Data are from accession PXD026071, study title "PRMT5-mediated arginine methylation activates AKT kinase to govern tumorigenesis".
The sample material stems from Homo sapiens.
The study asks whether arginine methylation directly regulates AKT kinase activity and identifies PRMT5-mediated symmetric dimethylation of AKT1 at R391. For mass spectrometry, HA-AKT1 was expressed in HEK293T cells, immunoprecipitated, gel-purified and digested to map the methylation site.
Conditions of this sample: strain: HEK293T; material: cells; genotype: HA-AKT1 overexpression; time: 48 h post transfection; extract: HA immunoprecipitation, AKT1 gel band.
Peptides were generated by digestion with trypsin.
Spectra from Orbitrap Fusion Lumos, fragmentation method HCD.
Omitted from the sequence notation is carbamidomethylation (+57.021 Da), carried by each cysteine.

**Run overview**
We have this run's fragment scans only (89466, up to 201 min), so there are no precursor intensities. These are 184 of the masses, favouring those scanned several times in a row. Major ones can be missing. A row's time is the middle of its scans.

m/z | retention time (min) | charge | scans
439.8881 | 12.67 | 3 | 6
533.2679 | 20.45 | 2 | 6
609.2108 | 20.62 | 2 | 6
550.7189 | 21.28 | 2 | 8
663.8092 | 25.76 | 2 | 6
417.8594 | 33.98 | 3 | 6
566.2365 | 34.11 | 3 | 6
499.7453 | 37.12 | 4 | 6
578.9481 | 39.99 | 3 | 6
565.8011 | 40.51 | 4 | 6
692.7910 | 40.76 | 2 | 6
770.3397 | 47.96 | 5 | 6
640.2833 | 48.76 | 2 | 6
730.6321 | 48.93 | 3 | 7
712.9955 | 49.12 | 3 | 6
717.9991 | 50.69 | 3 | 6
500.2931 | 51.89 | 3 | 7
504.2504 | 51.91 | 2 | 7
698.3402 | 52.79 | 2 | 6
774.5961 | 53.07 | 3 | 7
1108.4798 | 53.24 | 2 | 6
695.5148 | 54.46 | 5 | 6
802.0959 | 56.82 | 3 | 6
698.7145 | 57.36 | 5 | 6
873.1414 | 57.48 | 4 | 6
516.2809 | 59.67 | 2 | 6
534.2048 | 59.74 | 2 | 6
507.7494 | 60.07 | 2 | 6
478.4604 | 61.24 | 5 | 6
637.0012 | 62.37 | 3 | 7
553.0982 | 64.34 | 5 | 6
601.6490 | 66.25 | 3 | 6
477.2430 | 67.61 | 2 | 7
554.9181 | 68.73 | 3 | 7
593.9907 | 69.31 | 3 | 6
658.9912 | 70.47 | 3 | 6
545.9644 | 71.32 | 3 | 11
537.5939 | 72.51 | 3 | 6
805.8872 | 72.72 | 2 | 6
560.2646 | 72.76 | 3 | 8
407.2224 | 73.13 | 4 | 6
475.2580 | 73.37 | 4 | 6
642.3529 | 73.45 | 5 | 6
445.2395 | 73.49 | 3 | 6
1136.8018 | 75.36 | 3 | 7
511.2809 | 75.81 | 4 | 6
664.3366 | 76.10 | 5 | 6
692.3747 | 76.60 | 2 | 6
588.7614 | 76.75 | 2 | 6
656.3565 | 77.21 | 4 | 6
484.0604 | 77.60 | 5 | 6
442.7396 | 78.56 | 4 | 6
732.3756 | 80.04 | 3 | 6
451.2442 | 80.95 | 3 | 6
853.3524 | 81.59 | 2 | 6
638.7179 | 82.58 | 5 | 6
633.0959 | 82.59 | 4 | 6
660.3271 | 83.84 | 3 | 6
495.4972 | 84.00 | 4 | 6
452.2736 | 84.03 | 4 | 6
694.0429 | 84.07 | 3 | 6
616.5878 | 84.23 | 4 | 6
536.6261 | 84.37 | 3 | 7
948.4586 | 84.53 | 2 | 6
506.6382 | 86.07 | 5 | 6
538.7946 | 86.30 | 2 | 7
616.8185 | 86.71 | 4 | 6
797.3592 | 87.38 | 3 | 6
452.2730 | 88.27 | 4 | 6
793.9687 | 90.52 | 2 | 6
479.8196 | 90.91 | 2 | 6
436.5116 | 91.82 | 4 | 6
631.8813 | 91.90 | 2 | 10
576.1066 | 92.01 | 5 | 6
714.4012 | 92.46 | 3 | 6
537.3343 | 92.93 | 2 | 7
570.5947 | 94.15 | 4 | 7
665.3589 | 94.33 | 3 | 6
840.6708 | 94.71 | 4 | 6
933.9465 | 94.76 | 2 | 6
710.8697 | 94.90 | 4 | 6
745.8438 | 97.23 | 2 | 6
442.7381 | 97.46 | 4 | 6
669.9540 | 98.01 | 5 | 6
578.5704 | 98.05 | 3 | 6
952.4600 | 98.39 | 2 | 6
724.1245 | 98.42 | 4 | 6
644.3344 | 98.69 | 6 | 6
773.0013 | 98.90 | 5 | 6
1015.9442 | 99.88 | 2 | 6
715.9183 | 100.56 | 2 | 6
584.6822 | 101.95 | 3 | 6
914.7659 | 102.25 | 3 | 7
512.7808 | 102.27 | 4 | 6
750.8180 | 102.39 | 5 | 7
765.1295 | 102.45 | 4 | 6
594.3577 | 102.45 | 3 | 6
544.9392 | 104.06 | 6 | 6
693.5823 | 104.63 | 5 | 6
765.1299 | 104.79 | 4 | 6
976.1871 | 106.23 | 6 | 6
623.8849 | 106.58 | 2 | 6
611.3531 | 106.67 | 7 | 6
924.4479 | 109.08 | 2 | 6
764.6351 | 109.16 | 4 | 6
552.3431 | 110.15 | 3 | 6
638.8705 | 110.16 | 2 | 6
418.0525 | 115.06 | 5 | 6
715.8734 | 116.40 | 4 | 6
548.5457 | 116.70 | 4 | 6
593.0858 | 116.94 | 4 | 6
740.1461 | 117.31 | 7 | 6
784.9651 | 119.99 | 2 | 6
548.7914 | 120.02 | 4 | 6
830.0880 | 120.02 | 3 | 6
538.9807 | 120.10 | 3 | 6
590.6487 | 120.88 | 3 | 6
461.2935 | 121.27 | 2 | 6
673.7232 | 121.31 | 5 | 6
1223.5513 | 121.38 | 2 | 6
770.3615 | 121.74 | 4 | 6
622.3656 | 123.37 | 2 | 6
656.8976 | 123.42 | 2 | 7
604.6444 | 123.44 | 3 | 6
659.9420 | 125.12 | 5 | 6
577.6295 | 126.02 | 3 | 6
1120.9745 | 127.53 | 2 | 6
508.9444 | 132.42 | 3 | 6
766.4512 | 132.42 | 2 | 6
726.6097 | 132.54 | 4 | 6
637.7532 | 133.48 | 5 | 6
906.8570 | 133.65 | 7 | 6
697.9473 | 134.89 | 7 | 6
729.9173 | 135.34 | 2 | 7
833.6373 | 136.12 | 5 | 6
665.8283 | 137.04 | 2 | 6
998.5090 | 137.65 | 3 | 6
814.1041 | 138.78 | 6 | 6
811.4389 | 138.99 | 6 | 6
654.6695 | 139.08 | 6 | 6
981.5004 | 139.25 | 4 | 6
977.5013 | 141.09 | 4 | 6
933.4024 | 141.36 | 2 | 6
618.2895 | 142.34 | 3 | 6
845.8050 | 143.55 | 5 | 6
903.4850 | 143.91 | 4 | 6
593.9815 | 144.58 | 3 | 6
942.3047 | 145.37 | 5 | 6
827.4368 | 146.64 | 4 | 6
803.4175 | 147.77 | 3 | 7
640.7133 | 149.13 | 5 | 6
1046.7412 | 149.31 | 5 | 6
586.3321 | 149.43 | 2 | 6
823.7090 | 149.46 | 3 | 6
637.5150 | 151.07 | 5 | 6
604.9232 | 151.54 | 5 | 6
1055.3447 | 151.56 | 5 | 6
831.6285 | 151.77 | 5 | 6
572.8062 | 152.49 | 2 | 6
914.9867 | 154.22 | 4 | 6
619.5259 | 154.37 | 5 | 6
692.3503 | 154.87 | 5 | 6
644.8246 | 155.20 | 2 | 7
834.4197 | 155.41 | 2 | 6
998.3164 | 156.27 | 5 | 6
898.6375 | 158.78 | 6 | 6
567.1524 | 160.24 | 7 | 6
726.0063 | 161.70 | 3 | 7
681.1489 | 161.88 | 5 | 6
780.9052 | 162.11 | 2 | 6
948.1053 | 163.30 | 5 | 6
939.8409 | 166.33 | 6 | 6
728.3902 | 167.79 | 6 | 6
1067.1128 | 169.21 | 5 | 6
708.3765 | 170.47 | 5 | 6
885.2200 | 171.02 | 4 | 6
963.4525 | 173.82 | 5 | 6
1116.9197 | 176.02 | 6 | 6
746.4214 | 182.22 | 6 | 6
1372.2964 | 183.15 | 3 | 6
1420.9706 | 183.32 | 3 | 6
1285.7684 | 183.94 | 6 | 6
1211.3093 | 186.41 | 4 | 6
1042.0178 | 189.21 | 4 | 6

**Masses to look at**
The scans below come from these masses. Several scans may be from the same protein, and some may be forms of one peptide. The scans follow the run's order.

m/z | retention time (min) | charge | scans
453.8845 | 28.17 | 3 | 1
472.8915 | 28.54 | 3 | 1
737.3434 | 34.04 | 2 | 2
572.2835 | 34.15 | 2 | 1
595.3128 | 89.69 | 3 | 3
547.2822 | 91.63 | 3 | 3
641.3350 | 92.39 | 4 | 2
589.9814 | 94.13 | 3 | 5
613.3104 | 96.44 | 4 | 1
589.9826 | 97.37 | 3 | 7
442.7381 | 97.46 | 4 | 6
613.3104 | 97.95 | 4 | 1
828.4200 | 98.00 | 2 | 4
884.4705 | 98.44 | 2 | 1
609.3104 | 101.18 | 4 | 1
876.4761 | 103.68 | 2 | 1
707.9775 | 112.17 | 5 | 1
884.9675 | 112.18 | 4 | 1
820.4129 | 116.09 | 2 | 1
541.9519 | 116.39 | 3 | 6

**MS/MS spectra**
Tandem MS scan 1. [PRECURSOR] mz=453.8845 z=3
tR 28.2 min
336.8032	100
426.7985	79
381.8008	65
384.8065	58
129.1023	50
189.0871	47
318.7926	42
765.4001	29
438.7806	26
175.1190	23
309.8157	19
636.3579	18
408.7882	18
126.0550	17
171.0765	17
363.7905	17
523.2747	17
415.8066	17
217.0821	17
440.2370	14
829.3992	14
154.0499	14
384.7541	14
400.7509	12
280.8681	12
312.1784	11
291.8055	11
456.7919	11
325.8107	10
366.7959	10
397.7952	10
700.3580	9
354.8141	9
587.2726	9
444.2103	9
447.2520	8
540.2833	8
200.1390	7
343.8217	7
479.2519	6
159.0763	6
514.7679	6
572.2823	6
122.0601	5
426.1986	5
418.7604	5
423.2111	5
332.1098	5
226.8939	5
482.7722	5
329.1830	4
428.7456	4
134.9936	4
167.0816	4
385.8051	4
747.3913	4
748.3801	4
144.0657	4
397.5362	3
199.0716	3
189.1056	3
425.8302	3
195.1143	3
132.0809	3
Possible peptides:
1. SEDAKEIM[+15.9949]QHR (0.99)
Annotation: 175.1190 -> y1; 189.0871 -> a2; 199.0716 -> b2-H2O; 217.0821 -> b2; 312.1784 -> y2; 332.1098 -> b3; 423.2111 -> y3-NH3; 440.2370 -> y3; 447.2520 -> y7-CH4SO 2+; 479.2519 -> y7 2+; 482.7722 -> y8-CH4SO 2+; 514.7679 -> y8 2+; 523.2747 -> y4-CH4SO; 540.2833 -> y9-CH4SO 2+; 572.2823 -> y9 2+; 587.2726 -> y4; 636.3579 -> y5-CH4SO; 700.3580 -> y5; 765.4001 -> y6-CH4SO; 829.3992 -> y6

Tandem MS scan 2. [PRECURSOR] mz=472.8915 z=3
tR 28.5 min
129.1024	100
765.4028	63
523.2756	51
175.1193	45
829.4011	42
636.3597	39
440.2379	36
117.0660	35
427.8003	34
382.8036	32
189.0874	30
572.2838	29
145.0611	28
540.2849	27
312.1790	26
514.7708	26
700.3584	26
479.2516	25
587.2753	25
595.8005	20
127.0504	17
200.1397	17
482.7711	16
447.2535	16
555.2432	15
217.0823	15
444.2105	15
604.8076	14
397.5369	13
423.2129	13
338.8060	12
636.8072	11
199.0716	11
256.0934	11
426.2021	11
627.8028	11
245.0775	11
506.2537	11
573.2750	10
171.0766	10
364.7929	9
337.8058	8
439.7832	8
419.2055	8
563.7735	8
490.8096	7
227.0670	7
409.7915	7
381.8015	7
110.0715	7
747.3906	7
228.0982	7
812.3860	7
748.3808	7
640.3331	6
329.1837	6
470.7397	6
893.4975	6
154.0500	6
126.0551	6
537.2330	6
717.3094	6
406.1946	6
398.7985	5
Compared with scan 1, this peptide measures about 57.02 Da heavier. Recurring here: scan 1's y2, y3, y4, y5, y6, y7 2+, y8 2+ and y9 2+.
Possible peptides:
1. GSEDAKEIM[+15.9949]QHR (0.99)
Annotation: 110.0715 -> imm H; 117.0660 -> a2; 127.0504 -> b2-H2O; 145.0611 -> b2; 175.1193 -> y1; 256.0934 -> b3-H2O; 312.1790 -> y2; 329.1837 -> internal-AKE; 406.1946 -> y6-H2O 2+; 423.2129 -> y3-NH3; 440.2379 -> y3; 444.2105 -> internal-EDAK; 447.2535 -> y7-CH4SO 2+; 470.7397 -> y7-NH3 2+; 479.2516 -> y7 2+; 482.7711 -> y8-CH4SO 2+; 506.2537 -> y8-NH3 2+; 514.7708 -> y8 2+; 523.2756 -> y4-CH4SO; 540.2849 -> y9-CH4SO 2+; 563.7735 -> y9-NH3 2+; 572.2838 -> y9 2+; 587.2753 -> y4; 604.8076 -> y10-CH4SO 2+; 627.8028 -> y10-H2O 2+; 636.3597 -> y5-CH4SO; 636.8072 -> y10 2+; 700.3584 -> y5; 717.3094 -> b7; 765.4028 -> y6-CH4SO; 812.3860 -> b8-H2O; 829.4011 -> y6; 893.4975 -> y7-CH4SO

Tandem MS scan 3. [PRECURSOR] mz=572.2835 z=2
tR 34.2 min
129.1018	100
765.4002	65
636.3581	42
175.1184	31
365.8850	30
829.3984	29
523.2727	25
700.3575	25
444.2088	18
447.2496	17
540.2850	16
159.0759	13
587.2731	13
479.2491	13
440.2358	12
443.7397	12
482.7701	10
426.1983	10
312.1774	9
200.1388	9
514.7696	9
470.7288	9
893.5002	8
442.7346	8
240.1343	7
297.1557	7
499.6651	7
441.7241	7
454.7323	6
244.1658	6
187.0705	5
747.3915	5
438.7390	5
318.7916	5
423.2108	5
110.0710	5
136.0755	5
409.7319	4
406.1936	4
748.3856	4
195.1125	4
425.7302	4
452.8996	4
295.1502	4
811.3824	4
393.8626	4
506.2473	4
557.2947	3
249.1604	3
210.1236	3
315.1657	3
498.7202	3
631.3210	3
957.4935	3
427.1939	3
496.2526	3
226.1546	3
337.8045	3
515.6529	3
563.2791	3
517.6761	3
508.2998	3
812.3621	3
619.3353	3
Against scan 1, the neutral mass is about 216.08 Da lighter. Recurring here: scan 1's y1, y2, y3, y4, y5, y6, y7 2+ and y8 2+.
Possible peptides:
1. DAKEIM[+15.9949]QHR (0.99)
Annotation: 110.0710 -> imm H; 159.0759 -> a2; 175.1184 -> y1; 187.0705 -> b2; 295.1502 -> y2-NH3; 297.1557 -> b3-H2O; 312.1774 -> y2; 315.1657 -> b3; 406.1936 -> y6-H2O 2+; 423.2108 -> y3-NH3; 426.1983 -> b4-H2O; 440.2358 -> y3; 444.2088 -> b4; 447.2496 -> y7-CH4SO 2+; 479.2491 -> y7 2+; 482.7701 -> y8-CH4SO 2+; 514.7696 -> y8 2+; 523.2727 -> y4-CH4SO; 540.2850 -> precursor-CH4SO 2+; 557.2947 -> b5; 563.2791 -> precursor-H2O 2+; 587.2731 -> y4; 636.3581 -> y5-CH4SO; 700.3575 -> y5; 765.4002 -> y6-CH4SO; 811.3824 -> y6-H2O; 812.3621 -> y6-NH3; 829.3984 -> y6; 893.5002 -> y7-CH4SO; 957.4935 -> y7

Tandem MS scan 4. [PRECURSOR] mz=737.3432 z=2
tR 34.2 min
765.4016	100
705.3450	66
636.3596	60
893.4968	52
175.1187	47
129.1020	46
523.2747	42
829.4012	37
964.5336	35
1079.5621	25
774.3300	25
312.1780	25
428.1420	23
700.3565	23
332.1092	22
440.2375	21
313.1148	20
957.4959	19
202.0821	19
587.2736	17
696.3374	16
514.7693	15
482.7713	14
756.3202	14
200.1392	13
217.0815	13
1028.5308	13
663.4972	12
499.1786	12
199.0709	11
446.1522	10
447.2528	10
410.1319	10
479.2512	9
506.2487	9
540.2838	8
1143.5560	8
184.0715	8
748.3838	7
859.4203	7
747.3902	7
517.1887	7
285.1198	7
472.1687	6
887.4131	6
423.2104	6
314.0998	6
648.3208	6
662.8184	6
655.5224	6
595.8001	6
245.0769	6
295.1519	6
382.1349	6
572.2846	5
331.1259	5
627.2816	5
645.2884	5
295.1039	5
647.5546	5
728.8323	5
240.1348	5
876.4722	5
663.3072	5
Compared with scan 2, this peptide measures about 57.02 Da heavier. Shared peaks include scan 2's y2, y3, y4, y5, y6, y7 2+, y8 2+ and y9 2+. Moved by the same mass: scan 2's b2 to 202.0821 (b3 here), b7 to 774.3300 (b8 here).
Possible peptides:
1. GGSEDAKEIM[+15.9949]QHR (0.99)
Annotation: 175.1187 -> y1; 184.0715 -> b3-H2O; 202.0821 -> b3; 295.1519 -> y2-NH3; 312.1780 -> y2; 313.1148 -> b4-H2O; 314.0998 -> internal-SED-H2O; 331.1259 -> b4; 332.1092 -> internal-SED; 423.2104 -> y3-NH3; 428.1420 -> b5-H2O; 440.2375 -> y3; 446.1522 -> b5; 447.2528 -> y7-CH4SO 2+; 479.2512 -> y7 2+; 482.7713 -> y8-CH4SO 2+; 499.1786 -> b6-H2O; 514.7693 -> y8 2+; 517.1887 -> b6; 523.2747 -> y4-CH4SO; 540.2838 -> y9-CH4SO 2+; 572.2846 -> y9 2+; 587.2736 -> y4; 636.3596 -> y5-CH4SO; 645.2884 -> b7; 700.3565 -> y5; 705.3450 -> precursor-CH4SO 2+; 728.8323 -> precursor-NH3 2+; 756.3202 -> b8-H2O; 765.4016 -> y6-CH4SO; 774.3300 -> b8; 829.4012 -> y6; 859.4203 -> a9; 887.4131 -> b9; 893.4968 -> y7-CH4SO; 957.4959 -> y7; 964.5336 -> y8-CH4SO; 1028.5308 -> y8; 1079.5621 -> y9-CH4SO; 1143.5560 -> y9

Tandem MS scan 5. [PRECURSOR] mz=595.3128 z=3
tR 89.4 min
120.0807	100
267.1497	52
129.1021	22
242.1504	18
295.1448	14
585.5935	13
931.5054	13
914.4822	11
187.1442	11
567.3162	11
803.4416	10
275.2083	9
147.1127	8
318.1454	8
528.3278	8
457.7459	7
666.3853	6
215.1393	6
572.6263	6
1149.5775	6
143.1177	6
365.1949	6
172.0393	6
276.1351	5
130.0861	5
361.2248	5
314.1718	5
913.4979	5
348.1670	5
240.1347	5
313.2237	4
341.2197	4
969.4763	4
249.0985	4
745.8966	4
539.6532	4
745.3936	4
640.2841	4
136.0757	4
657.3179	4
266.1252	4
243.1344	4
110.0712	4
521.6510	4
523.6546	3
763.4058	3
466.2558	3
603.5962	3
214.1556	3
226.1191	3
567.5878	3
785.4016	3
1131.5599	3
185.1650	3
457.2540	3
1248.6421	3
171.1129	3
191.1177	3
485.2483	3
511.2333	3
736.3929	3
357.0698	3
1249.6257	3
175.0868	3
Possible peptides:
1. FFAGIVW[+31.9898]QHVYEKK (0.90)
Annotation: 110.0712 -> imm H; 120.0807 -> imm F; 129.1021 -> y1-H2O; 130.0861 -> y1-NH3; 136.0757 -> imm Y; 143.1177 -> internal-GI-CO; 147.1127 -> y1; 171.1129 -> internal-GI; 242.1504 -> internal-AGI; 266.1252 -> internal-QH; 267.1497 -> a2; 275.2083 -> y2; 276.1351 -> internal-FAG; 295.1448 -> b2; 318.1454 -> internal-VW[+31.9898]; 341.2197 -> internal-AGIV; 348.1670 -> b3-H2O; 365.1949 -> internal-QHV; 457.2540 -> y7-H2O 2+; 457.7459 -> y7-NH3 2+; 466.2558 -> y7 2+; 567.3162 -> y4; 666.3853 -> y5; 736.3929 -> y12-H2O 2+; 745.3936 -> y12 2+; 745.8966 -> y12 2+ iso1; 803.4416 -> y6; 913.4979 -> y7-H2O; 914.4822 -> y7-NH3; 931.5054 -> y7; 1131.5599 -> y8-H2O; 1149.5775 -> y8; 1248.6421 -> y9

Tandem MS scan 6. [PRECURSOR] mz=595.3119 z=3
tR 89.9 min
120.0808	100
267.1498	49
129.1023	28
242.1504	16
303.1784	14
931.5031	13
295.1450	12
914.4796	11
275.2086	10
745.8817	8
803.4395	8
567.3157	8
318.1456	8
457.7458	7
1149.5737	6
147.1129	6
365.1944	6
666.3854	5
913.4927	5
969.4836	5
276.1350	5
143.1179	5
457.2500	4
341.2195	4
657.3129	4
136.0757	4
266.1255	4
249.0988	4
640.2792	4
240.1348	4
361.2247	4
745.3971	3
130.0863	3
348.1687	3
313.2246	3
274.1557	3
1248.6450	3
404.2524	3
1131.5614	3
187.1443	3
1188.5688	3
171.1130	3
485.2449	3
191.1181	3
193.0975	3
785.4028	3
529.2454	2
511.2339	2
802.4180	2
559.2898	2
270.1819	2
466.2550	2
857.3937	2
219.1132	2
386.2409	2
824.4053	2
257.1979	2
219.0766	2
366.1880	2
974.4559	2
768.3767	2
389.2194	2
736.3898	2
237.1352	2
The same precursor as scan 5. Shared peaks include scan 5's y4, y5, y6, y7, y7 2+, y8, y9 and y12 2+.
Possible peptides:
1. FFAGIVW[+31.9898]QHVYEKK (0.90)
Annotation: 120.0808 -> imm F; 129.1023 -> y1-H2O; 130.0863 -> y1-NH3; 136.0757 -> imm Y; 143.1179 -> internal-GI-CO; 147.1129 -> y1; 171.1130 -> internal-GI; 191.1181 -> internal-FA-CO; 219.1132 -> internal-FA; 237.1352 -> internal-HV; 242.1504 -> internal-AGI; 257.1979 -> y2-H2O; 266.1255 -> internal-QH; 267.1498 -> a2; 270.1819 -> internal-GIV; 275.2086 -> y2; 276.1350 -> internal-FAG; 295.1450 -> b2; 318.1456 -> internal-VW[+31.9898]; 341.2195 -> internal-AGIV; 348.1687 -> b3-H2O; 365.1944 -> internal-QHV; 386.2409 -> y3-H2O; 389.2194 -> internal-FAGI; 404.2524 -> y3; 457.2500 -> y7-H2O 2+; 457.7458 -> y7-NH3 2+; 466.2550 -> y7 2+; 529.2454 -> internal-HVYE; 559.2898 -> internal-IVW[+31.9898]Q; 567.3157 -> y4; 666.3854 -> y5; 736.3898 -> y12-H2O 2+; 745.3971 -> y12 2+; 803.4395 -> y6; 913.4927 -> y7-H2O; 914.4796 -> y7-NH3; 931.5031 -> y7; 1131.5614 -> y8-H2O; 1149.5737 -> y8; 1248.6450 -> y9

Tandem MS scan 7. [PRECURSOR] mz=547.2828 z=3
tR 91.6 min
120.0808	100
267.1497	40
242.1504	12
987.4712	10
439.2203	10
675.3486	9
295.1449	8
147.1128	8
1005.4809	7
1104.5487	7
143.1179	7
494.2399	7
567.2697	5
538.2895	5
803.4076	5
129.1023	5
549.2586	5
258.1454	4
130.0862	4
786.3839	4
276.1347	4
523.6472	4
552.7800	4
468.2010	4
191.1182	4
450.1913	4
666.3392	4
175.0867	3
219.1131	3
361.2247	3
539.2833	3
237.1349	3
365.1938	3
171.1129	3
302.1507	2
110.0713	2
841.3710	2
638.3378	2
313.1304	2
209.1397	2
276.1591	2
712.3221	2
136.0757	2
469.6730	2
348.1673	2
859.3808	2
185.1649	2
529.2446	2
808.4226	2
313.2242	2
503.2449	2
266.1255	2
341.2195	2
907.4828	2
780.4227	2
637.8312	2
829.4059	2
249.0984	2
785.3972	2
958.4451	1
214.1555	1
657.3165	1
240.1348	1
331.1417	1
Against scan 6, the neutral mass is about 144.09 Da lighter. Recurring here: that scan's b2 and y1. Moved by the same mass: scan 6's y8 to 1005.4809 (y7 here), y9 to 1104.5487 (y8 here).
Possible peptides:
1. FFAGIVW[+15.9949]QHVYEK (0.90)
Annotation: 110.0713 -> imm H; 120.0808 -> imm F; 129.1023 -> y1-H2O; 130.0862 -> y1-NH3; 136.0757 -> imm Y; 143.1179 -> internal-GI-CO; 147.1128 -> y1; 171.1129 -> internal-GI; 191.1182 -> internal-FA-CO; 209.1397 -> internal-HV-CO; 219.1131 -> internal-FA; 237.1349 -> internal-HV; 242.1504 -> internal-AGI; 258.1454 -> y2-H2O; 266.1255 -> internal-QH; 267.1497 -> a2; 276.1347 -> internal-FAG; 276.1591 -> y2; 295.1449 -> b2; 302.1507 -> internal-VW[+15.9949]; 331.1417 -> internal-W[+15.9949]Q; 341.2195 -> internal-AGIV; 365.1938 -> internal-QHV; 439.2203 -> y3; 468.2010 -> internal-W[+15.9949]QH; 494.2399 -> y7-H2O 2+; 503.2449 -> y7 2+; 529.2446 -> internal-HVYE; 538.2895 -> y4; 552.7800 -> y8 2+; 567.2697 -> internal-VW[+15.9949]QH; 637.8312 -> y10 2+; 638.3378 -> y10 2+ iso1; 675.3486 -> y5; 785.3972 -> y6-H2O; 786.3839 -> y6-NH3; 803.4076 -> y6; 987.4712 -> y7-H2O; 1005.4809 -> y7; 1104.5487 -> y8

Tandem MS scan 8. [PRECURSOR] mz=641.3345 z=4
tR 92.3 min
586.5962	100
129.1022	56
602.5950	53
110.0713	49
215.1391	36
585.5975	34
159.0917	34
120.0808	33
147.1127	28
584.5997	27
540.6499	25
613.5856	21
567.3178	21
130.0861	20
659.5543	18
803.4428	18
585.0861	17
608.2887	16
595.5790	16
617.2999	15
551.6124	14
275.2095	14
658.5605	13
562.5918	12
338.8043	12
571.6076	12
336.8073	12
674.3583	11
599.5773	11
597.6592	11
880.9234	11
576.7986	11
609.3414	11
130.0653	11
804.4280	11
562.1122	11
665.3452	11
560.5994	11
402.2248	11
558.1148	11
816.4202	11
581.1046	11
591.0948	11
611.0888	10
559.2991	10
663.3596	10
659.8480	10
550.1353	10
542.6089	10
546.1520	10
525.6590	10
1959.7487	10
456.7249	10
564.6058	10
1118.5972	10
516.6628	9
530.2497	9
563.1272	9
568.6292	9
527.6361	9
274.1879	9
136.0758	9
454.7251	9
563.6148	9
Against scan 5, the neutral mass is about 778.39 Da heavier. The peaks in common include that scan's y1, y2, y4 and y6.
Possible peptides:
1. EIM[+15.9949]QHRFFAGIVWQHVYEKK (0.90)
Annotation: 110.0713 -> imm H; 120.0808 -> imm F; 129.1022 -> y1-H2O; 130.0861 -> y1-NH3; 136.0758 -> imm Y; 147.1127 -> y1; 159.0917 -> imm W; 215.1391 -> a2; 275.2095 -> y2; 402.2248 -> y6 2+; 559.2991 -> y8 2+; 567.3178 -> y4; 608.2887 -> b10-H2O 2+; 617.2999 -> b10 2+; 803.4428 -> y6; 816.4202 -> b13 2+

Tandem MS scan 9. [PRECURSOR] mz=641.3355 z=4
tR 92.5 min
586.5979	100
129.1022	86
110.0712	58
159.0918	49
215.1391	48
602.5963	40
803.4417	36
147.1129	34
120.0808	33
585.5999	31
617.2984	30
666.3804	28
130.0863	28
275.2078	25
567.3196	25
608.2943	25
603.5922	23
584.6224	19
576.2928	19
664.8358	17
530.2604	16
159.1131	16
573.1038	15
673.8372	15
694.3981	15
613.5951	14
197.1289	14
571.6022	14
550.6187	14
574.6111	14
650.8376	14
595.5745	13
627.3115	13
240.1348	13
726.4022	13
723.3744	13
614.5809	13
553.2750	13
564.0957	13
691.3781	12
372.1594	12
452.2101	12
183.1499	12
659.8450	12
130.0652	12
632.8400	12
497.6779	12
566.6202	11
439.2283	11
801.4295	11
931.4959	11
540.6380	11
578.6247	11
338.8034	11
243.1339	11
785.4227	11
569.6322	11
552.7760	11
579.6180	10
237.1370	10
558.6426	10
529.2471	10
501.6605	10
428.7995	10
Same precursor as scan 8 and at about the same time. Shared peaks include that scan's b10 2+, y1, y2, y4 and y6.
Possible peptides:
1. EIM[+15.9949]QHRFFAGIVWQHVYEKK (0.99)
Annotation: 110.0712 -> imm H; 120.0808 -> imm F; 129.1022 -> y1-H2O; 130.0863 -> y1-NH3; 147.1129 -> y1; 159.0918 -> imm W; 215.1391 -> a2; 237.1370 -> internal-HV; 243.1339 -> b2; 275.2078 -> y2; 372.1594 -> b3-H2O; 553.2750 -> b8 2+; 567.3196 -> y4; 608.2943 -> b10-H2O 2+; 617.2984 -> b10 2+; 664.8358 -> b11-H2O 2+; 666.3804 -> y5; 673.8372 -> b11 2+; 723.3744 -> b12 2+; 785.4227 -> y6-H2O; 803.4417 -> y6; 931.4959 -> y7

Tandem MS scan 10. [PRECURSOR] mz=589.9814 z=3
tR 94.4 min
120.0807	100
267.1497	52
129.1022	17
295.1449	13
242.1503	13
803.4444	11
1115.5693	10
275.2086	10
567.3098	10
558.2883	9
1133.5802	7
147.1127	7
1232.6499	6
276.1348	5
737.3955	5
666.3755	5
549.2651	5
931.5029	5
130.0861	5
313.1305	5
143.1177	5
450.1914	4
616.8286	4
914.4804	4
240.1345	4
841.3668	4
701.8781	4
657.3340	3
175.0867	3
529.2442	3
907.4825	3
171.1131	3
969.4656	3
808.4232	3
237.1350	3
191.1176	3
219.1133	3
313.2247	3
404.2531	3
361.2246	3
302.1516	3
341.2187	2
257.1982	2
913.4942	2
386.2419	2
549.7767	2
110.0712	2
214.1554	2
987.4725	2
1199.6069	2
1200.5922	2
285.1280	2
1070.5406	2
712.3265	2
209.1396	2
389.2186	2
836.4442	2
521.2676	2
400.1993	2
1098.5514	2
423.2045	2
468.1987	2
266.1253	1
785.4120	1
Relative to scan 7, the neutral mass is about 128.10 Da heavier. The peaks in common include that scan's b2 and y1. Shifted by that mass: scan 7's y2 to 404.2531 (y3 here), y3 to 567.3098 (y4 here), y4 to 666.3755 (y5 here), y5 to 803.4444 (y6 here), y6 to 931.5029 (y7 here).
Possible peptides:
1. FFAGIVW[+15.9949]QHVYEKK (0.90)
Annotation: 110.0712 -> imm H; 120.0807 -> imm F; 129.1022 -> y1-H2O; 130.0861 -> y1-NH3; 143.1177 -> internal-GI-CO; 147.1127 -> y1; 171.1131 -> internal-GI; 191.1176 -> internal-FA-CO; 209.1396 -> internal-HV-CO; 219.1133 -> internal-FA; 237.1350 -> internal-HV; 242.1503 -> internal-AGI; 257.1982 -> y2-H2O; 266.1253 -> internal-QH; 267.1497 -> a2; 275.2086 -> y2; 276.1348 -> internal-FAG; 295.1449 -> b2; 302.1516 -> internal-VW[+15.9949]; 341.2187 -> internal-AGIV; 386.2419 -> y3-H2O; 389.2186 -> internal-FAGI; 400.1993 -> internal-HVY; 404.2531 -> y3; 423.2045 -> b4; 468.1987 -> internal-W[+15.9949]QH; 529.2442 -> internal-HVYE; 558.2883 -> y8-H2O 2+; 567.3098 -> y4; 616.8286 -> y9 2+; 666.3755 -> y5; 701.8781 -> y11 2+; 737.3955 -> y12 2+; 803.4444 -> y6; 913.4942 -> y7-H2O; 914.4804 -> y7-NH3; 931.5029 -> y7; 1115.5693 -> y8-H2O; 1133.5802 -> y8; 1232.6499 -> y9

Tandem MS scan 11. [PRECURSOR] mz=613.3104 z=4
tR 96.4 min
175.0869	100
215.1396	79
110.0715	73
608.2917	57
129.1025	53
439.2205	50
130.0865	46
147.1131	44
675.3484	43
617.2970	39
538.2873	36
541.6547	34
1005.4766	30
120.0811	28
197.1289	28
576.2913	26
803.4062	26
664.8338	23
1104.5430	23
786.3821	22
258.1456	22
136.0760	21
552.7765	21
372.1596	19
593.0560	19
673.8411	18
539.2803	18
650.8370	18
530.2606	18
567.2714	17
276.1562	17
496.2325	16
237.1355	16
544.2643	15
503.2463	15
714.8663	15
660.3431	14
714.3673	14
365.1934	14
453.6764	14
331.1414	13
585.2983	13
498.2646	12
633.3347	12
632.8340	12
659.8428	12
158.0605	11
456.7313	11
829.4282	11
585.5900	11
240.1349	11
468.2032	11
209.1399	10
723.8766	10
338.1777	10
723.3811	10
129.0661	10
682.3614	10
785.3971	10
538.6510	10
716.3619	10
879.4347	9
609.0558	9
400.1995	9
Compared with scan 8, the neutral mass is about 112.10 Da lighter. Shared peaks include that scan's b10 2+ and y1. Moved by the same mass, divided by the ion's charge: scan 8's y8 2+ to 503.2463 (y7 2+ here).
Possible peptides:
1. EIM[+15.9949]QHRFFAGIVW[+15.9949]QHVYEK (0.90)
Annotation: 110.0715 -> imm H; 120.0811 -> imm F; 129.0661 -> internal-AG; 129.1025 -> y1-H2O; 130.0865 -> y1-NH3; 136.0760 -> imm Y; 147.1131 -> y1; 209.1399 -> internal-HV-CO; 215.1396 -> a2; 237.1355 -> internal-HV; 258.1456 -> y2-H2O; 276.1562 -> y2; 331.1414 -> internal-W[+15.9949]Q; 338.1777 -> y5 2+; 365.1934 -> internal-QHV; 372.1596 -> b3-H2O; 400.1995 -> internal-HVY; 439.2205 -> y3; 468.2032 -> internal-W[+15.9949]QH; 498.2646 -> y12 3+; 503.2463 -> y7 2+; 538.2873 -> y4; 544.2643 -> b8-H2O 2+; 552.7765 -> y8 2+; 567.2714 -> internal-VW[+15.9949]QH; 608.2917 -> b10-H2O 2+; 609.0558 -> precursor-NH3 4+; 617.2970 -> b10 2+; 664.8338 -> b11-H2O 2+; 673.8411 -> b11 2+; 675.3484 -> y5; 714.3673 -> b12-H2O 2+; 714.8663 -> b12-NH3 2+; 723.3811 -> b12 2+; 723.8766 -> b12 2+ iso1; 785.3971 -> y6-H2O; 786.3821 -> y6-NH3; 803.4062 -> y6; 879.4347 -> b14-H2O 2+; 1005.4766 -> y7; 1104.5430 -> y8

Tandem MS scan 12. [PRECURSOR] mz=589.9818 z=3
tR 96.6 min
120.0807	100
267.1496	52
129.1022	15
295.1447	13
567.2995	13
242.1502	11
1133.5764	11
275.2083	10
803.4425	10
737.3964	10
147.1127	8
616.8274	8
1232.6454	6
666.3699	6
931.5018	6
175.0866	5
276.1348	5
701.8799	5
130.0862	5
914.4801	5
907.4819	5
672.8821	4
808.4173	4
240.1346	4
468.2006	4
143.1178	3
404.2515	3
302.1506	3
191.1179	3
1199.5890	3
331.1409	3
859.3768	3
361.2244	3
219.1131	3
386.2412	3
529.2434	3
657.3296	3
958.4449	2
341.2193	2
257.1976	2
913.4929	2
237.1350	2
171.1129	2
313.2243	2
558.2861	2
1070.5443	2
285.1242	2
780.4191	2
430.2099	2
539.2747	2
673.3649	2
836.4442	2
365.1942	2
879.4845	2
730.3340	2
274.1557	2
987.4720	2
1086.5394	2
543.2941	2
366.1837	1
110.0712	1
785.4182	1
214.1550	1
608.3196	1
Same precursor as scan 10, but 2 min later. Shared peaks include scan 10's y3, y6, y7, y8, y9, y9 2+, y11 2+ and y12 2+.
Possible peptides:
1. FFAGIVW[+15.9949]QHVYEKK (0.90)
Annotation: 110.0712 -> imm H; 120.0807 -> imm F; 129.1022 -> y1-H2O; 130.0862 -> y1-NH3; 143.1178 -> internal-GI-CO; 147.1127 -> y1; 171.1129 -> internal-GI; 191.1179 -> internal-FA-CO; 219.1131 -> internal-FA; 237.1350 -> internal-HV; 242.1502 -> internal-AGI; 257.1976 -> y2-H2O; 267.1496 -> a2; 274.1557 -> internal-VW[+15.9949]-CO; 275.2083 -> y2; 276.1348 -> internal-FAG; 295.1447 -> b2; 302.1506 -> internal-VW[+15.9949]; 331.1409 -> internal-W[+15.9949]Q; 341.2193 -> internal-AGIV; 365.1942 -> internal-QHV; 366.1837 -> b3; 386.2412 -> y3-H2O; 404.2515 -> y3; 430.2099 -> internal-VW[+15.9949]Q; 468.2006 -> internal-W[+15.9949]QH; 529.2434 -> internal-HVYE; 543.2941 -> internal-IVW[+15.9949]Q; 558.2861 -> y8-H2O 2+; 616.8274 -> y9 2+; 673.3649 -> y10 2+; 701.8799 -> y11 2+; 737.3964 -> y12 2+; 803.4425 -> y6; 913.4929 -> y7-H2O; 914.4801 -> y7-NH3; 931.5018 -> y7; 1133.5764 -> y8; 1232.6454 -> y9

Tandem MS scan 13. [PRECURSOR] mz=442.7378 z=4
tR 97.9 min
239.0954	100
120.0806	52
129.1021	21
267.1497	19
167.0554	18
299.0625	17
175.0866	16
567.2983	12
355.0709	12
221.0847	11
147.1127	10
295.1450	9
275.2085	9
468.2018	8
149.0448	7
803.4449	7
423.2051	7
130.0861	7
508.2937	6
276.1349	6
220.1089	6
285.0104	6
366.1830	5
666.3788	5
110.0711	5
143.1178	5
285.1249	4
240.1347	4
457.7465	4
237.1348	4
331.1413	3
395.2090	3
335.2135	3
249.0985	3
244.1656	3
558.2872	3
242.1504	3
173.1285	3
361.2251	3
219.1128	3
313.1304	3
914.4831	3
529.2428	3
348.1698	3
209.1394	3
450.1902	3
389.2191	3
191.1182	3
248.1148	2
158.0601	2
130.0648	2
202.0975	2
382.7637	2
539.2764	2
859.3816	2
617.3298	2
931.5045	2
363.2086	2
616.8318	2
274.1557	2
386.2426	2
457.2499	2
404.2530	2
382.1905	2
Same neutral mass as scan 10, in a different charge state, but 3 min later. The peaks in common include scan 10's b4, y1, y2, y3, y5, y6, y7 and y9 2+.
Possible peptides:
1. FFAGIVW[+15.9949]QHVYEKK (0.90)
Annotation: 110.0711 -> imm H; 120.0806 -> imm F; 129.1021 -> y1-H2O; 130.0861 -> y1-NH3; 147.1127 -> y1; 242.1504 -> internal-AGI; 267.1497 -> a2; 275.2085 -> y2; 276.1349 -> internal-FAG; 295.1450 -> b2; 348.1698 -> b3-H2O; 366.1830 -> b3; 386.2426 -> y3-H2O; 389.2191 -> internal-FAGI; 395.2090 -> a4; 404.2530 -> y3; 423.2051 -> b4; 457.2499 -> y7-H2O 2+; 457.7465 -> y7-NH3 2+; 468.2018 -> internal-W[+15.9949]QH; 529.2428 -> internal-HVYE; 558.2872 -> y8-H2O 2+; 567.2983 -> y8 2+; 616.8318 -> y9 2+; 617.3298 -> y9 2+ iso1; 666.3788 -> y5; 803.4449 -> y6; 914.4831 -> y7-NH3; 931.5045 -> y7

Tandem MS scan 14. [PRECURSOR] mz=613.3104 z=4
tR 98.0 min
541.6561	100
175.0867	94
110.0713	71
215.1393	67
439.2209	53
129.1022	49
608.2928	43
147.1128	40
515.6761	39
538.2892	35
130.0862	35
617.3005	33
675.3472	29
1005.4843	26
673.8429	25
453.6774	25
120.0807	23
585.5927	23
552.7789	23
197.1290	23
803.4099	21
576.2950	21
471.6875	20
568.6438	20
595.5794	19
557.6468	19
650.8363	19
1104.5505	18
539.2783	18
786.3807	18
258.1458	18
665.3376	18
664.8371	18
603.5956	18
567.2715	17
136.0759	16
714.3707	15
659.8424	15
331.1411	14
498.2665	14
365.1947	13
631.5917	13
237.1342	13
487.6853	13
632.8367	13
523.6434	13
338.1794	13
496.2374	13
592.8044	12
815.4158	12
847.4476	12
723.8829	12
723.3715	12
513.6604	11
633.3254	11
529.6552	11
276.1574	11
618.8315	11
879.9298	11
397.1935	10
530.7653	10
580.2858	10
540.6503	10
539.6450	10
The same precursor as scan 11, but 2 min later. Shared peaks include that scan's y4, y5, y5 2+, y6, y7, y8, y8 2+ and y12 3+.
Possible peptides:
1. EIM[+15.9949]QHRFFAGIVW[+15.9949]QHVYEK (0.85)
Annotation: 110.0713 -> imm H; 120.0807 -> imm F; 129.1022 -> y1-H2O; 130.0862 -> y1-NH3; 136.0759 -> imm Y; 147.1128 -> y1; 215.1393 -> a2; 237.1342 -> internal-HV; 258.1458 -> y2-H2O; 276.1574 -> y2; 331.1411 -> internal-W[+15.9949]Q; 338.1794 -> y5 2+; 365.1947 -> internal-QHV; 397.1935 -> b6-H2O 2+; 439.2209 -> y3; 498.2665 -> y12 3+; 538.2892 -> y4; 552.7789 -> y8 2+; 567.2715 -> internal-VW[+15.9949]QH; 608.2928 -> b10-H2O 2+; 617.3005 -> b10 2+; 664.8371 -> b11-H2O 2+; 665.3376 -> b11-NH3 2+; 673.8429 -> b11 2+; 675.3472 -> y5; 714.3707 -> b12-H2O 2+; 723.3715 -> b12 2+; 786.3807 -> y6-NH3; 803.4099 -> y6; 815.4158 -> b13-H2O 2+; 879.9298 -> b14-NH3 2+; 1005.4843 -> y7; 1104.5505 -> y8

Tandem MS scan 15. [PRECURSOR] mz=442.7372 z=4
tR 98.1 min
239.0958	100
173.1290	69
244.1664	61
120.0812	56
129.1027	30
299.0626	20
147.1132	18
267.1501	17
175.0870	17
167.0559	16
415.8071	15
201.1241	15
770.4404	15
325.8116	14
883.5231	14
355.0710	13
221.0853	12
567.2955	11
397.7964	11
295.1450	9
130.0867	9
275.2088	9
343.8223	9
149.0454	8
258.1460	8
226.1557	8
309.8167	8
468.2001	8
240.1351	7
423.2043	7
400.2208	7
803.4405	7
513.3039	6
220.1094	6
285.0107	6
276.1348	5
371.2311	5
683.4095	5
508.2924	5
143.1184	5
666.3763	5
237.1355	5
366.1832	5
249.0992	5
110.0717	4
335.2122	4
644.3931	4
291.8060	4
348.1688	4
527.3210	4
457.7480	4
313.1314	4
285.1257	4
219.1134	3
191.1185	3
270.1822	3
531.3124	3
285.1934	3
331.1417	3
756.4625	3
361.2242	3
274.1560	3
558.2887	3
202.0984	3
The same precursor as scan 13 and at about the same time. The peaks in common include scan 13's b2, b3, b4, y1, y2, y6 and y8 2+.
Possible peptides:
1. FFAGIVW[+15.9949]QHVYEKK (0.70)
Annotation: 110.0717 -> imm H; 120.0812 -> imm F; 129.1027 -> y1-H2O; 130.0867 -> y1-NH3; 147.1132 -> y1; 267.1501 -> a2; 270.1822 -> internal-GIV; 275.2088 -> y2; 276.1348 -> internal-FAG; 295.1450 -> b2; 348.1688 -> b3-H2O; 366.1832 -> b3; 423.2043 -> b4; 468.2001 -> internal-W[+15.9949]QH; 558.2887 -> y8-H2O 2+; 567.2955 -> y8 2+; 803.4405 -> y6

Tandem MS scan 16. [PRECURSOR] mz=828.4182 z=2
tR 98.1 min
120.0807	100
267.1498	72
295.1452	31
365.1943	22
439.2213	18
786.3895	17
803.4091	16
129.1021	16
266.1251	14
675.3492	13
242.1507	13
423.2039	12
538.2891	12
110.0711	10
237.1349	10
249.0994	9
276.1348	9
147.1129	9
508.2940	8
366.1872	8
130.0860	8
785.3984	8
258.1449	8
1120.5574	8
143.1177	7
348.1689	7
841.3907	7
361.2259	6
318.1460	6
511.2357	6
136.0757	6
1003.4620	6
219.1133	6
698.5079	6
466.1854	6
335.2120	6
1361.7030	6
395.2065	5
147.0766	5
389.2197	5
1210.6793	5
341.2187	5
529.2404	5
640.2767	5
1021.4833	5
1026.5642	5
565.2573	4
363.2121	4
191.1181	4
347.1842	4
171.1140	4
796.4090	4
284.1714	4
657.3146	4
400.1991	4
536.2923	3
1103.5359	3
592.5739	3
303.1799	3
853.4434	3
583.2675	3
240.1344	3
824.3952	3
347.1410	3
Against scan 6, the neutral mass is about 128.09 Da lighter. The peaks in common include that scan's b2 and y1. Moved by the same mass: scan 6's y4 to 439.2213 (y3 here), y5 to 538.2891 (y4 here), y6 to 675.3492 (y5 here), y7 to 803.4091 (y6 here), y8 to 1021.4833 (y7 here).
Possible peptides:
1. FFAGIVW[+31.9898]QHVYEK (0.90)
Annotation: 110.0711 -> imm H; 120.0807 -> imm F; 129.1021 -> y1-H2O; 130.0860 -> y1-NH3; 136.0757 -> imm Y; 143.1177 -> internal-GI-CO; 147.1129 -> y1; 171.1140 -> internal-GI; 191.1181 -> internal-FA-CO; 219.1133 -> internal-FA; 237.1349 -> internal-HV; 242.1507 -> internal-AGI; 258.1449 -> y2-H2O; 266.1251 -> internal-QH; 267.1498 -> a2; 276.1348 -> internal-FAG; 295.1452 -> b2; 318.1460 -> internal-VW[+31.9898]; 341.2187 -> internal-AGIV; 348.1689 -> b3-H2O; 365.1943 -> internal-QHV; 366.1872 -> b3; 389.2197 -> internal-FAGI; 400.1991 -> internal-HVY; 423.2039 -> b4; 439.2213 -> y3; 508.2940 -> a5; 511.2357 -> y7 2+; 529.2404 -> internal-HVYE; 536.2923 -> b5; 538.2891 -> y4; 583.2675 -> internal-VW[+31.9898]QH; 675.3492 -> y5; 785.3984 -> y6-H2O; 786.3895 -> y6-NH3; 803.4091 -> y6; 853.4434 -> b7; 1003.4620 -> y7-H2O; 1021.4833 -> y7; 1103.5359 -> y8-NH3; 1120.5574 -> y8; 1361.7030 -> y11

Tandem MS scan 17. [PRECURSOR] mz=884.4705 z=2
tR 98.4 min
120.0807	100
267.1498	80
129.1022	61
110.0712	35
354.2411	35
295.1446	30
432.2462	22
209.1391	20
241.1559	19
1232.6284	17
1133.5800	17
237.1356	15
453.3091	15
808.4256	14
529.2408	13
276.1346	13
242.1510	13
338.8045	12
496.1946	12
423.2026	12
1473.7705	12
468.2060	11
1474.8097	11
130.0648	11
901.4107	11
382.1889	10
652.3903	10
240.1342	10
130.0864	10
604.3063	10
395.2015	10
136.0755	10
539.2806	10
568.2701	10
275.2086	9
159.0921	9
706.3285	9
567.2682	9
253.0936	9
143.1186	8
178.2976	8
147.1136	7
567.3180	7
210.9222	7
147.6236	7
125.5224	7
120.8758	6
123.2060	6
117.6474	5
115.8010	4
Same neutral mass as scan 12, in a different charge state, but 2 min later. The peaks in common include that scan's b2, y1, y2, y8 and y9.
Possible peptides:
1. FFAGIVW[+15.9949]QHVYEKK (0.70)
Annotation: 110.0712 -> imm H; 120.0807 -> imm F; 129.1022 -> y1-H2O; 130.0864 -> y1-NH3; 136.0755 -> imm Y; 147.1136 -> y1; 159.0921 -> imm W; 209.1391 -> internal-HV-CO; 237.1356 -> internal-HV; 242.1510 -> internal-AGI; 267.1498 -> a2; 275.2086 -> y2; 276.1346 -> internal-FAG; 295.1446 -> b2; 423.2026 -> b4; 529.2408 -> internal-HVYE; 567.2682 -> internal-VW[+15.9949]QH; 567.3180 -> y4; 1133.5800 -> y8; 1232.6284 -> y9; 1473.7705 -> y12

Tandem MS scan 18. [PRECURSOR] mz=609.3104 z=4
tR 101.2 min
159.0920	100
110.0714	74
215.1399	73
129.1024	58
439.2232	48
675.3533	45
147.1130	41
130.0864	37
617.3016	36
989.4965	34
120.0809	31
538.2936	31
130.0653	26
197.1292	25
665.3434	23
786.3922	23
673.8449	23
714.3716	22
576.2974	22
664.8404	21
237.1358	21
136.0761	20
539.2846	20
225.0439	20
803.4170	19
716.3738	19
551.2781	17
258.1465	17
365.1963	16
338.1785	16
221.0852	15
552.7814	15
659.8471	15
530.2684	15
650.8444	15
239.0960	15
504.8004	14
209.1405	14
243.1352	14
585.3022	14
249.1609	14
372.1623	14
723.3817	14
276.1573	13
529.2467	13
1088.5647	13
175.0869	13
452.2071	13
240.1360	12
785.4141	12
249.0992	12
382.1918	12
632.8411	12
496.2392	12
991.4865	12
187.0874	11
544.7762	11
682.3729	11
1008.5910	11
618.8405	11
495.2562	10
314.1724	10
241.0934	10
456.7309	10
Relative to scan 11, this peptide measures about 16.00 Da lighter. Shared peaks include scan 11's b12 2+, y1, y2, y3, y4, y5, y5 2+ and y6. Moved by the same mass, divided by the ion's charge: scan 11's y7 to 989.4965, y7 2+ to 495.2562, y8 to 1088.5647, y8 2+ to 544.7762.
Possible peptides:
1. EIM[+15.9949]QHRFFAGIVWQHVYEK (0.99)
Annotation: 110.0714 -> imm H; 120.0809 -> imm F; 129.1024 -> y1-H2O; 130.0864 -> y1-NH3; 136.0761 -> imm Y; 147.1130 -> y1; 159.0920 -> imm W; 209.1405 -> internal-HV-CO; 215.1399 -> a2; 237.1358 -> internal-HV; 243.1352 -> b2; 258.1465 -> y2-H2O; 276.1573 -> y2; 338.1785 -> y5 2+; 365.1963 -> internal-QHV; 372.1623 -> b3-H2O; 439.2232 -> y3; 452.2071 -> internal-WQH; 495.2562 -> y7 2+; 529.2467 -> internal-HVYE; 538.2936 -> y4; 544.7762 -> y8 2+; 551.2781 -> internal-VWQH; 617.3016 -> b10 2+; 664.8404 -> b11-H2O 2+; 665.3434 -> y11 2+; 673.8449 -> b11 2+; 675.3533 -> y5; 682.3729 -> y16 3+; 714.3716 -> b12-H2O 2+; 723.3817 -> b12 2+; 785.4141 -> y6-H2O; 786.3922 -> y6-NH3; 803.4170 -> y6; 989.4965 -> y7; 1088.5647 -> y8

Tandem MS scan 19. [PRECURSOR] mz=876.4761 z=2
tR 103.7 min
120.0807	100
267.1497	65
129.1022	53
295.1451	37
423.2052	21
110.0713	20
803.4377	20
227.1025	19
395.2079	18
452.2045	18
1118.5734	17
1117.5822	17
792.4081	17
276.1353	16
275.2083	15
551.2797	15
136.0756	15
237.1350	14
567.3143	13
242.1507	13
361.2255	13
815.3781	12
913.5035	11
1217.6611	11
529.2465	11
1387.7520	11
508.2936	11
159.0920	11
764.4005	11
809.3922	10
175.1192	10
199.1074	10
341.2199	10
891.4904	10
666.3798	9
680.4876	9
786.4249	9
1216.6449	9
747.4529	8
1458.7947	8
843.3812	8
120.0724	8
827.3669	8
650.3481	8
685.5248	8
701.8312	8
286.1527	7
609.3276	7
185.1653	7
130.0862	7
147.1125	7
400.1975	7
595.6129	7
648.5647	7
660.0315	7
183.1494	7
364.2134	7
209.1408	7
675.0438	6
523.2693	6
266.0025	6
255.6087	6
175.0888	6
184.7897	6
Compared with scan 13, this peptide measures about 15.98 Da lighter. The peaks in common include scan 13's b2, b4, y1, y2, y5 and y6.
Possible peptides:
1. FFAGIVWQHVYEKK (0.90)
Annotation: 110.0713 -> imm H; 120.0807 -> imm F; 129.1022 -> y1-H2O; 130.0862 -> y1-NH3; 136.0756 -> imm Y; 147.1125 -> y1; 159.0920 -> imm W; 209.1408 -> internal-HV-CO; 237.1350 -> internal-HV; 242.1507 -> internal-AGI; 267.1497 -> a2; 275.2083 -> y2; 276.1353 -> internal-FAG; 286.1527 -> internal-VW; 295.1451 -> b2; 341.2199 -> internal-AGIV; 395.2079 -> a4; 400.1975 -> internal-HVY; 423.2052 -> b4; 452.2045 -> internal-WQH; 567.3143 -> y4; 666.3798 -> y5; 786.4249 -> y6-NH3; 803.4377 -> y6; 913.5035 -> y7-H2O; 1117.5822 -> y8; 1216.6449 -> y9

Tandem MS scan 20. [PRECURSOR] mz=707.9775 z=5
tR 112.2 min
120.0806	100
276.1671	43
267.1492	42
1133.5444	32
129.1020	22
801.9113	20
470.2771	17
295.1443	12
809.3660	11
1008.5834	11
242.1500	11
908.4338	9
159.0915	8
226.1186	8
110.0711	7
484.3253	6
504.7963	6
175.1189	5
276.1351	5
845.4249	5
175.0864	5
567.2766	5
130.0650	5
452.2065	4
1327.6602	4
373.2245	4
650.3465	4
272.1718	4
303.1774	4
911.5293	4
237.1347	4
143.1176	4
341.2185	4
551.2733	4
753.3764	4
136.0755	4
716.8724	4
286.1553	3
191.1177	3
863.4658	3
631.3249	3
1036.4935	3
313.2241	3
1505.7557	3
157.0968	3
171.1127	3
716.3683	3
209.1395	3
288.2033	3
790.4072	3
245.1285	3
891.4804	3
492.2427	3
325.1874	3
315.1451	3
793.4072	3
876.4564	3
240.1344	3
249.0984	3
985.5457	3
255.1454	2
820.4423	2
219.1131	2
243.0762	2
Possible peptides:
1. FFAGIVWQHVYEKKLSPPFKPQVTSETDTR (0.90)
Annotation: 110.0711 -> imm H; 120.0806 -> imm F; 136.0755 -> imm Y; 143.1176 -> internal-GI-CO; 159.0915 -> imm W; 171.1127 -> internal-GI; 175.1189 -> y1; 191.1177 -> internal-FA-CO; 209.1395 -> internal-HV-CO; 219.1131 -> internal-FA; 226.1186 -> internal-PQ; 237.1347 -> internal-HV; 242.1500 -> internal-AGI; 245.1285 -> internal-PF; 267.1492 -> a2; 276.1351 -> internal-FAG; 276.1671 -> y2; 286.1553 -> internal-VW; 295.1443 -> b2; 315.1451 -> internal-WQ; 325.1874 -> internal-PQV; 341.2185 -> internal-AGIV; 373.2245 -> internal-PFK; 452.2065 -> internal-WQH; 470.2771 -> internal-PPFK; 492.2427 -> y4; 551.2733 -> internal-VWQH; 567.2766 -> y10 2+; 631.3249 -> y11 2+; 801.9113 -> y14 2+; 809.3660 -> y7; 845.4249 -> y15 2+; 908.4338 -> y8; 1036.4935 -> y9; 1133.5444 -> y10; 1505.7557 -> y13

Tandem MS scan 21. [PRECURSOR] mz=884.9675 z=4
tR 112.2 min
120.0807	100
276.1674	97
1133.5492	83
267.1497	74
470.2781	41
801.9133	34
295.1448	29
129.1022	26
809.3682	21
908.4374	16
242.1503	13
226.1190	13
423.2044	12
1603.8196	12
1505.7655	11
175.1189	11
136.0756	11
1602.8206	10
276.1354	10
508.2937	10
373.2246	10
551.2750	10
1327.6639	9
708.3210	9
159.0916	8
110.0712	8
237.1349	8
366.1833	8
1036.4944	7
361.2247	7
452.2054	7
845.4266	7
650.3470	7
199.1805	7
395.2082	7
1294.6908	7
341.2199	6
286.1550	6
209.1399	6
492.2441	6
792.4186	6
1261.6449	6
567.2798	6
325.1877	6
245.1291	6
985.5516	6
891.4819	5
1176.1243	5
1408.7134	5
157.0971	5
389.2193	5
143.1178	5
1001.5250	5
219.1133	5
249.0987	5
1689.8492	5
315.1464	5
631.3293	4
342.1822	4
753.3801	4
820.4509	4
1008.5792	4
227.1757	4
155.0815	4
Possible peptides:
1. FFAGIVWQHVYEKKLSPPFKPQVTSETDTR picked at isotope +1 (0.95)
Annotation: 110.0712 -> imm H; 120.0807 -> imm F; 136.0756 -> imm Y; 159.0916 -> imm W; 175.1189 -> y1; 209.1399 -> internal-HV-CO; 219.1133 -> internal-FA; 226.1190 -> internal-PQ; 237.1349 -> internal-HV; 242.1503 -> internal-AGI; 245.1291 -> internal-PF; 267.1497 -> a2; 276.1354 -> internal-FAG; 276.1674 -> y2; 286.1550 -> internal-VW; 295.1448 -> b2; 315.1464 -> internal-WQ; 325.1877 -> internal-PQV; 341.2199 -> internal-AGIV; 342.1822 -> internal-PPF; 366.1833 -> b3; 373.2246 -> internal-PFK; 389.2193 -> internal-FAGI; 395.2082 -> a4; 423.2044 -> b4; 452.2054 -> internal-WQH; 470.2781 -> internal-PPFK; 492.2441 -> y4; 551.2750 -> internal-VWQH; 567.2798 -> y10 2+; 631.3293 -> y11 2+; 708.3210 -> y6; 753.3801 -> y13 2+; 801.9133 -> y14 2+; 809.3682 -> y7; 845.4266 -> y15 2+; 908.4374 -> y8; 1036.4944 -> y9; 1133.5492 -> y10; 1176.1243 -> y20 2+; 1261.6449 -> y11; 1408.7134 -> y12; 1505.7655 -> y13; 1602.8206 -> y14; 1603.8196 -> y14 iso1; 1689.8492 -> y15

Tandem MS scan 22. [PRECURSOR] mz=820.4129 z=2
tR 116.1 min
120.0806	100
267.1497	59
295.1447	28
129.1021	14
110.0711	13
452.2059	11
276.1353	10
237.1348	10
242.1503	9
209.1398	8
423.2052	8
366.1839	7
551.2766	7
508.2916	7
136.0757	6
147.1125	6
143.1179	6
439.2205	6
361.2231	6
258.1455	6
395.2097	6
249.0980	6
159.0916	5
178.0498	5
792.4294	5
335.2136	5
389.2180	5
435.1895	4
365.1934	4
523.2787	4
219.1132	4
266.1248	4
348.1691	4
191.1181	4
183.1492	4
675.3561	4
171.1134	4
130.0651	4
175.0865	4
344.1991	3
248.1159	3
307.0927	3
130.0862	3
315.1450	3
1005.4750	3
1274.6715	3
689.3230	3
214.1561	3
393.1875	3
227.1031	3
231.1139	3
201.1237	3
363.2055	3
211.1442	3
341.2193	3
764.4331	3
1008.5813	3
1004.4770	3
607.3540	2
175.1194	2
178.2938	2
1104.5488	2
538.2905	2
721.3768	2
Possible peptides:
1. FFAGIVW[+15.9949]QHVYEK (0.40)
Annotation: 110.0711 -> imm H; 120.0806 -> imm F; 129.1021 -> y1-H2O; 130.0862 -> y1-NH3; 136.0757 -> imm Y; 143.1179 -> internal-GI-CO; 147.1125 -> y1; 159.0916 -> imm W; 171.1134 -> internal-GI; 191.1181 -> internal-FA-CO; 209.1398 -> internal-HV-CO; 219.1132 -> internal-FA; 237.1348 -> internal-HV; 242.1503 -> internal-AGI; 258.1455 -> y2-H2O; 266.1248 -> internal-QH; 267.1497 -> a2; 276.1353 -> internal-FAG; 295.1447 -> b2; 341.2193 -> internal-AGIV; 348.1691 -> b3-H2O; 365.1934 -> internal-QHV; 366.1839 -> b3; 389.2180 -> internal-FAGI; 395.2097 -> a4; 423.2052 -> b4; 439.2205 -> y3; 538.2905 -> y4; 675.3561 -> y5; 1005.4750 -> y7; 1104.5488 -> y8; 1274.6715 -> y10

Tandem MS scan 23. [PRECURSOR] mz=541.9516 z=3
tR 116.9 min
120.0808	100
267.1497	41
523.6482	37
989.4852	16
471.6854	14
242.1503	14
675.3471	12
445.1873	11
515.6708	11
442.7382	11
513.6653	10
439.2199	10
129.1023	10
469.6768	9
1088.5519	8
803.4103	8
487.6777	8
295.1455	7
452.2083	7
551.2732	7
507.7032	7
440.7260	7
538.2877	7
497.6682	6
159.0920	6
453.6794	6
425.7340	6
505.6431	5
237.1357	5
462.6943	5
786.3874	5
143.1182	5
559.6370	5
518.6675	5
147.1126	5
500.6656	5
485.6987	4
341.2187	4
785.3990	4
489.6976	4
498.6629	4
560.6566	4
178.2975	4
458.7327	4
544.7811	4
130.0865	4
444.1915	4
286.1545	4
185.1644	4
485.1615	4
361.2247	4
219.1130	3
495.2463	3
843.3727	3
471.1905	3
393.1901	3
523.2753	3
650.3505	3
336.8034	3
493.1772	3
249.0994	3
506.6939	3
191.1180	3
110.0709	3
Compared with scan 7, this peptide measures about 15.99 Da lighter. The peaks in common include that scan's b2, y1, y3, y4, y5 and y6. Shifted by that mass, divided by the ion's charge: that scan's y7 to 989.4852, y7 2+ to 495.2463, y8 to 1088.5519, y8 2+ to 544.7811.
Possible peptides:
1. FFAGIVWQHVYEK (0.99)
Annotation: 110.0709 -> imm H; 120.0808 -> imm F; 129.1023 -> y1-H2O; 130.0865 -> y1-NH3; 147.1126 -> y1; 159.0920 -> imm W; 191.1180 -> internal-FA-CO; 219.1130 -> internal-FA; 237.1357 -> internal-HV; 242.1503 -> internal-AGI; 267.1497 -> a2; 286.1545 -> internal-VW; 295.1455 -> b2; 341.2187 -> internal-AGIV; 439.2199 -> y3; 452.2083 -> internal-WQH; 495.2463 -> y7 2+; 538.2877 -> y4; 544.7811 -> y8 2+; 551.2732 -> internal-VWQH; 675.3471 -> y5; 785.3990 -> y6-H2O; 803.4103 -> y6; 989.4852 -> y7; 1088.5519 -> y8

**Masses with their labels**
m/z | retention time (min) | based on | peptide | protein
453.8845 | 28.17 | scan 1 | SEDAKEIM[+15.9949]QHR | AKT1
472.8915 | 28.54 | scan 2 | GSEDAKEIM[+15.9949]QHR | AKT1
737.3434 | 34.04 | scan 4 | GGSEDAKEIM[+15.9949]QHR | AKT1
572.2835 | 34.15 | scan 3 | DAKEIM[+15.9949]QHR | AKT1
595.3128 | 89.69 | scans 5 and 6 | FFAGIVW[+31.9898]QHVYEKK | AKT1
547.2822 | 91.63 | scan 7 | FFAGIVW[+15.9949]QHVYEK | AKT1
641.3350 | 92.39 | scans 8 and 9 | EIM[+15.9949]QHRFFAGIVWQHVYEKK | AKT1
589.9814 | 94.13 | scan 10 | FFAGIVW[+15.9949]QHVYEKK | AKT1
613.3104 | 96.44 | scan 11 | EIM[+15.9949]QHRFFAGIVW[+15.9949]QHVYEK | AKT1
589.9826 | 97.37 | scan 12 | FFAGIVW[+15.9949]QHVYEKK | AKT1
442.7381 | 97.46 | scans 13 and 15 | FFAGIVW[+15.9949]QHVYEKK | AKT1
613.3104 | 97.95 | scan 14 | EIM[+15.9949]QHRFFAGIVW[+15.9949]QHVYEK | AKT1
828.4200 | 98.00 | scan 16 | FFAGIVW[+31.9898]QHVYEK | AKT1
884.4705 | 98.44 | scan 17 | FFAGIVW[+15.9949]QHVYEKK (uncertain) | AKT1, if the peptide is right
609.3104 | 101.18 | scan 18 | EIM[+15.9949]QHRFFAGIVWQHVYEK | AKT1
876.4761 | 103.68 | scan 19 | FFAGIVWQHVYEKK | AKT1
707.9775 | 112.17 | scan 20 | FFAGIVWQHVYEKKLSPPFKPQVTSETDTR | AKT1
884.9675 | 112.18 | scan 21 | FFAGIVWQHVYEKKLSPPFKPQVTSETDTR picked at isotope +1 | AKT1
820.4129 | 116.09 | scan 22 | FFAGIVW[+15.9949]QHVYEK (only a guess) | AKT1, if the peptide is right
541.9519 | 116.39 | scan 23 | FFAGIVWQHVYEK | AKT1

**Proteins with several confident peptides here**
- Scans 1, 2, 3, 4, 5, 6, 7, 8, 9, 10, 11, 12, 13, 14, 16, 18, 19, 20, 21 and 23: 9 peptides of RAC-alpha serine/threonine-protein kinase (AKT1, P31749). These scans cover residues 394-436 of its 480 residues. Scans 15, 17 and 22 may belong here too.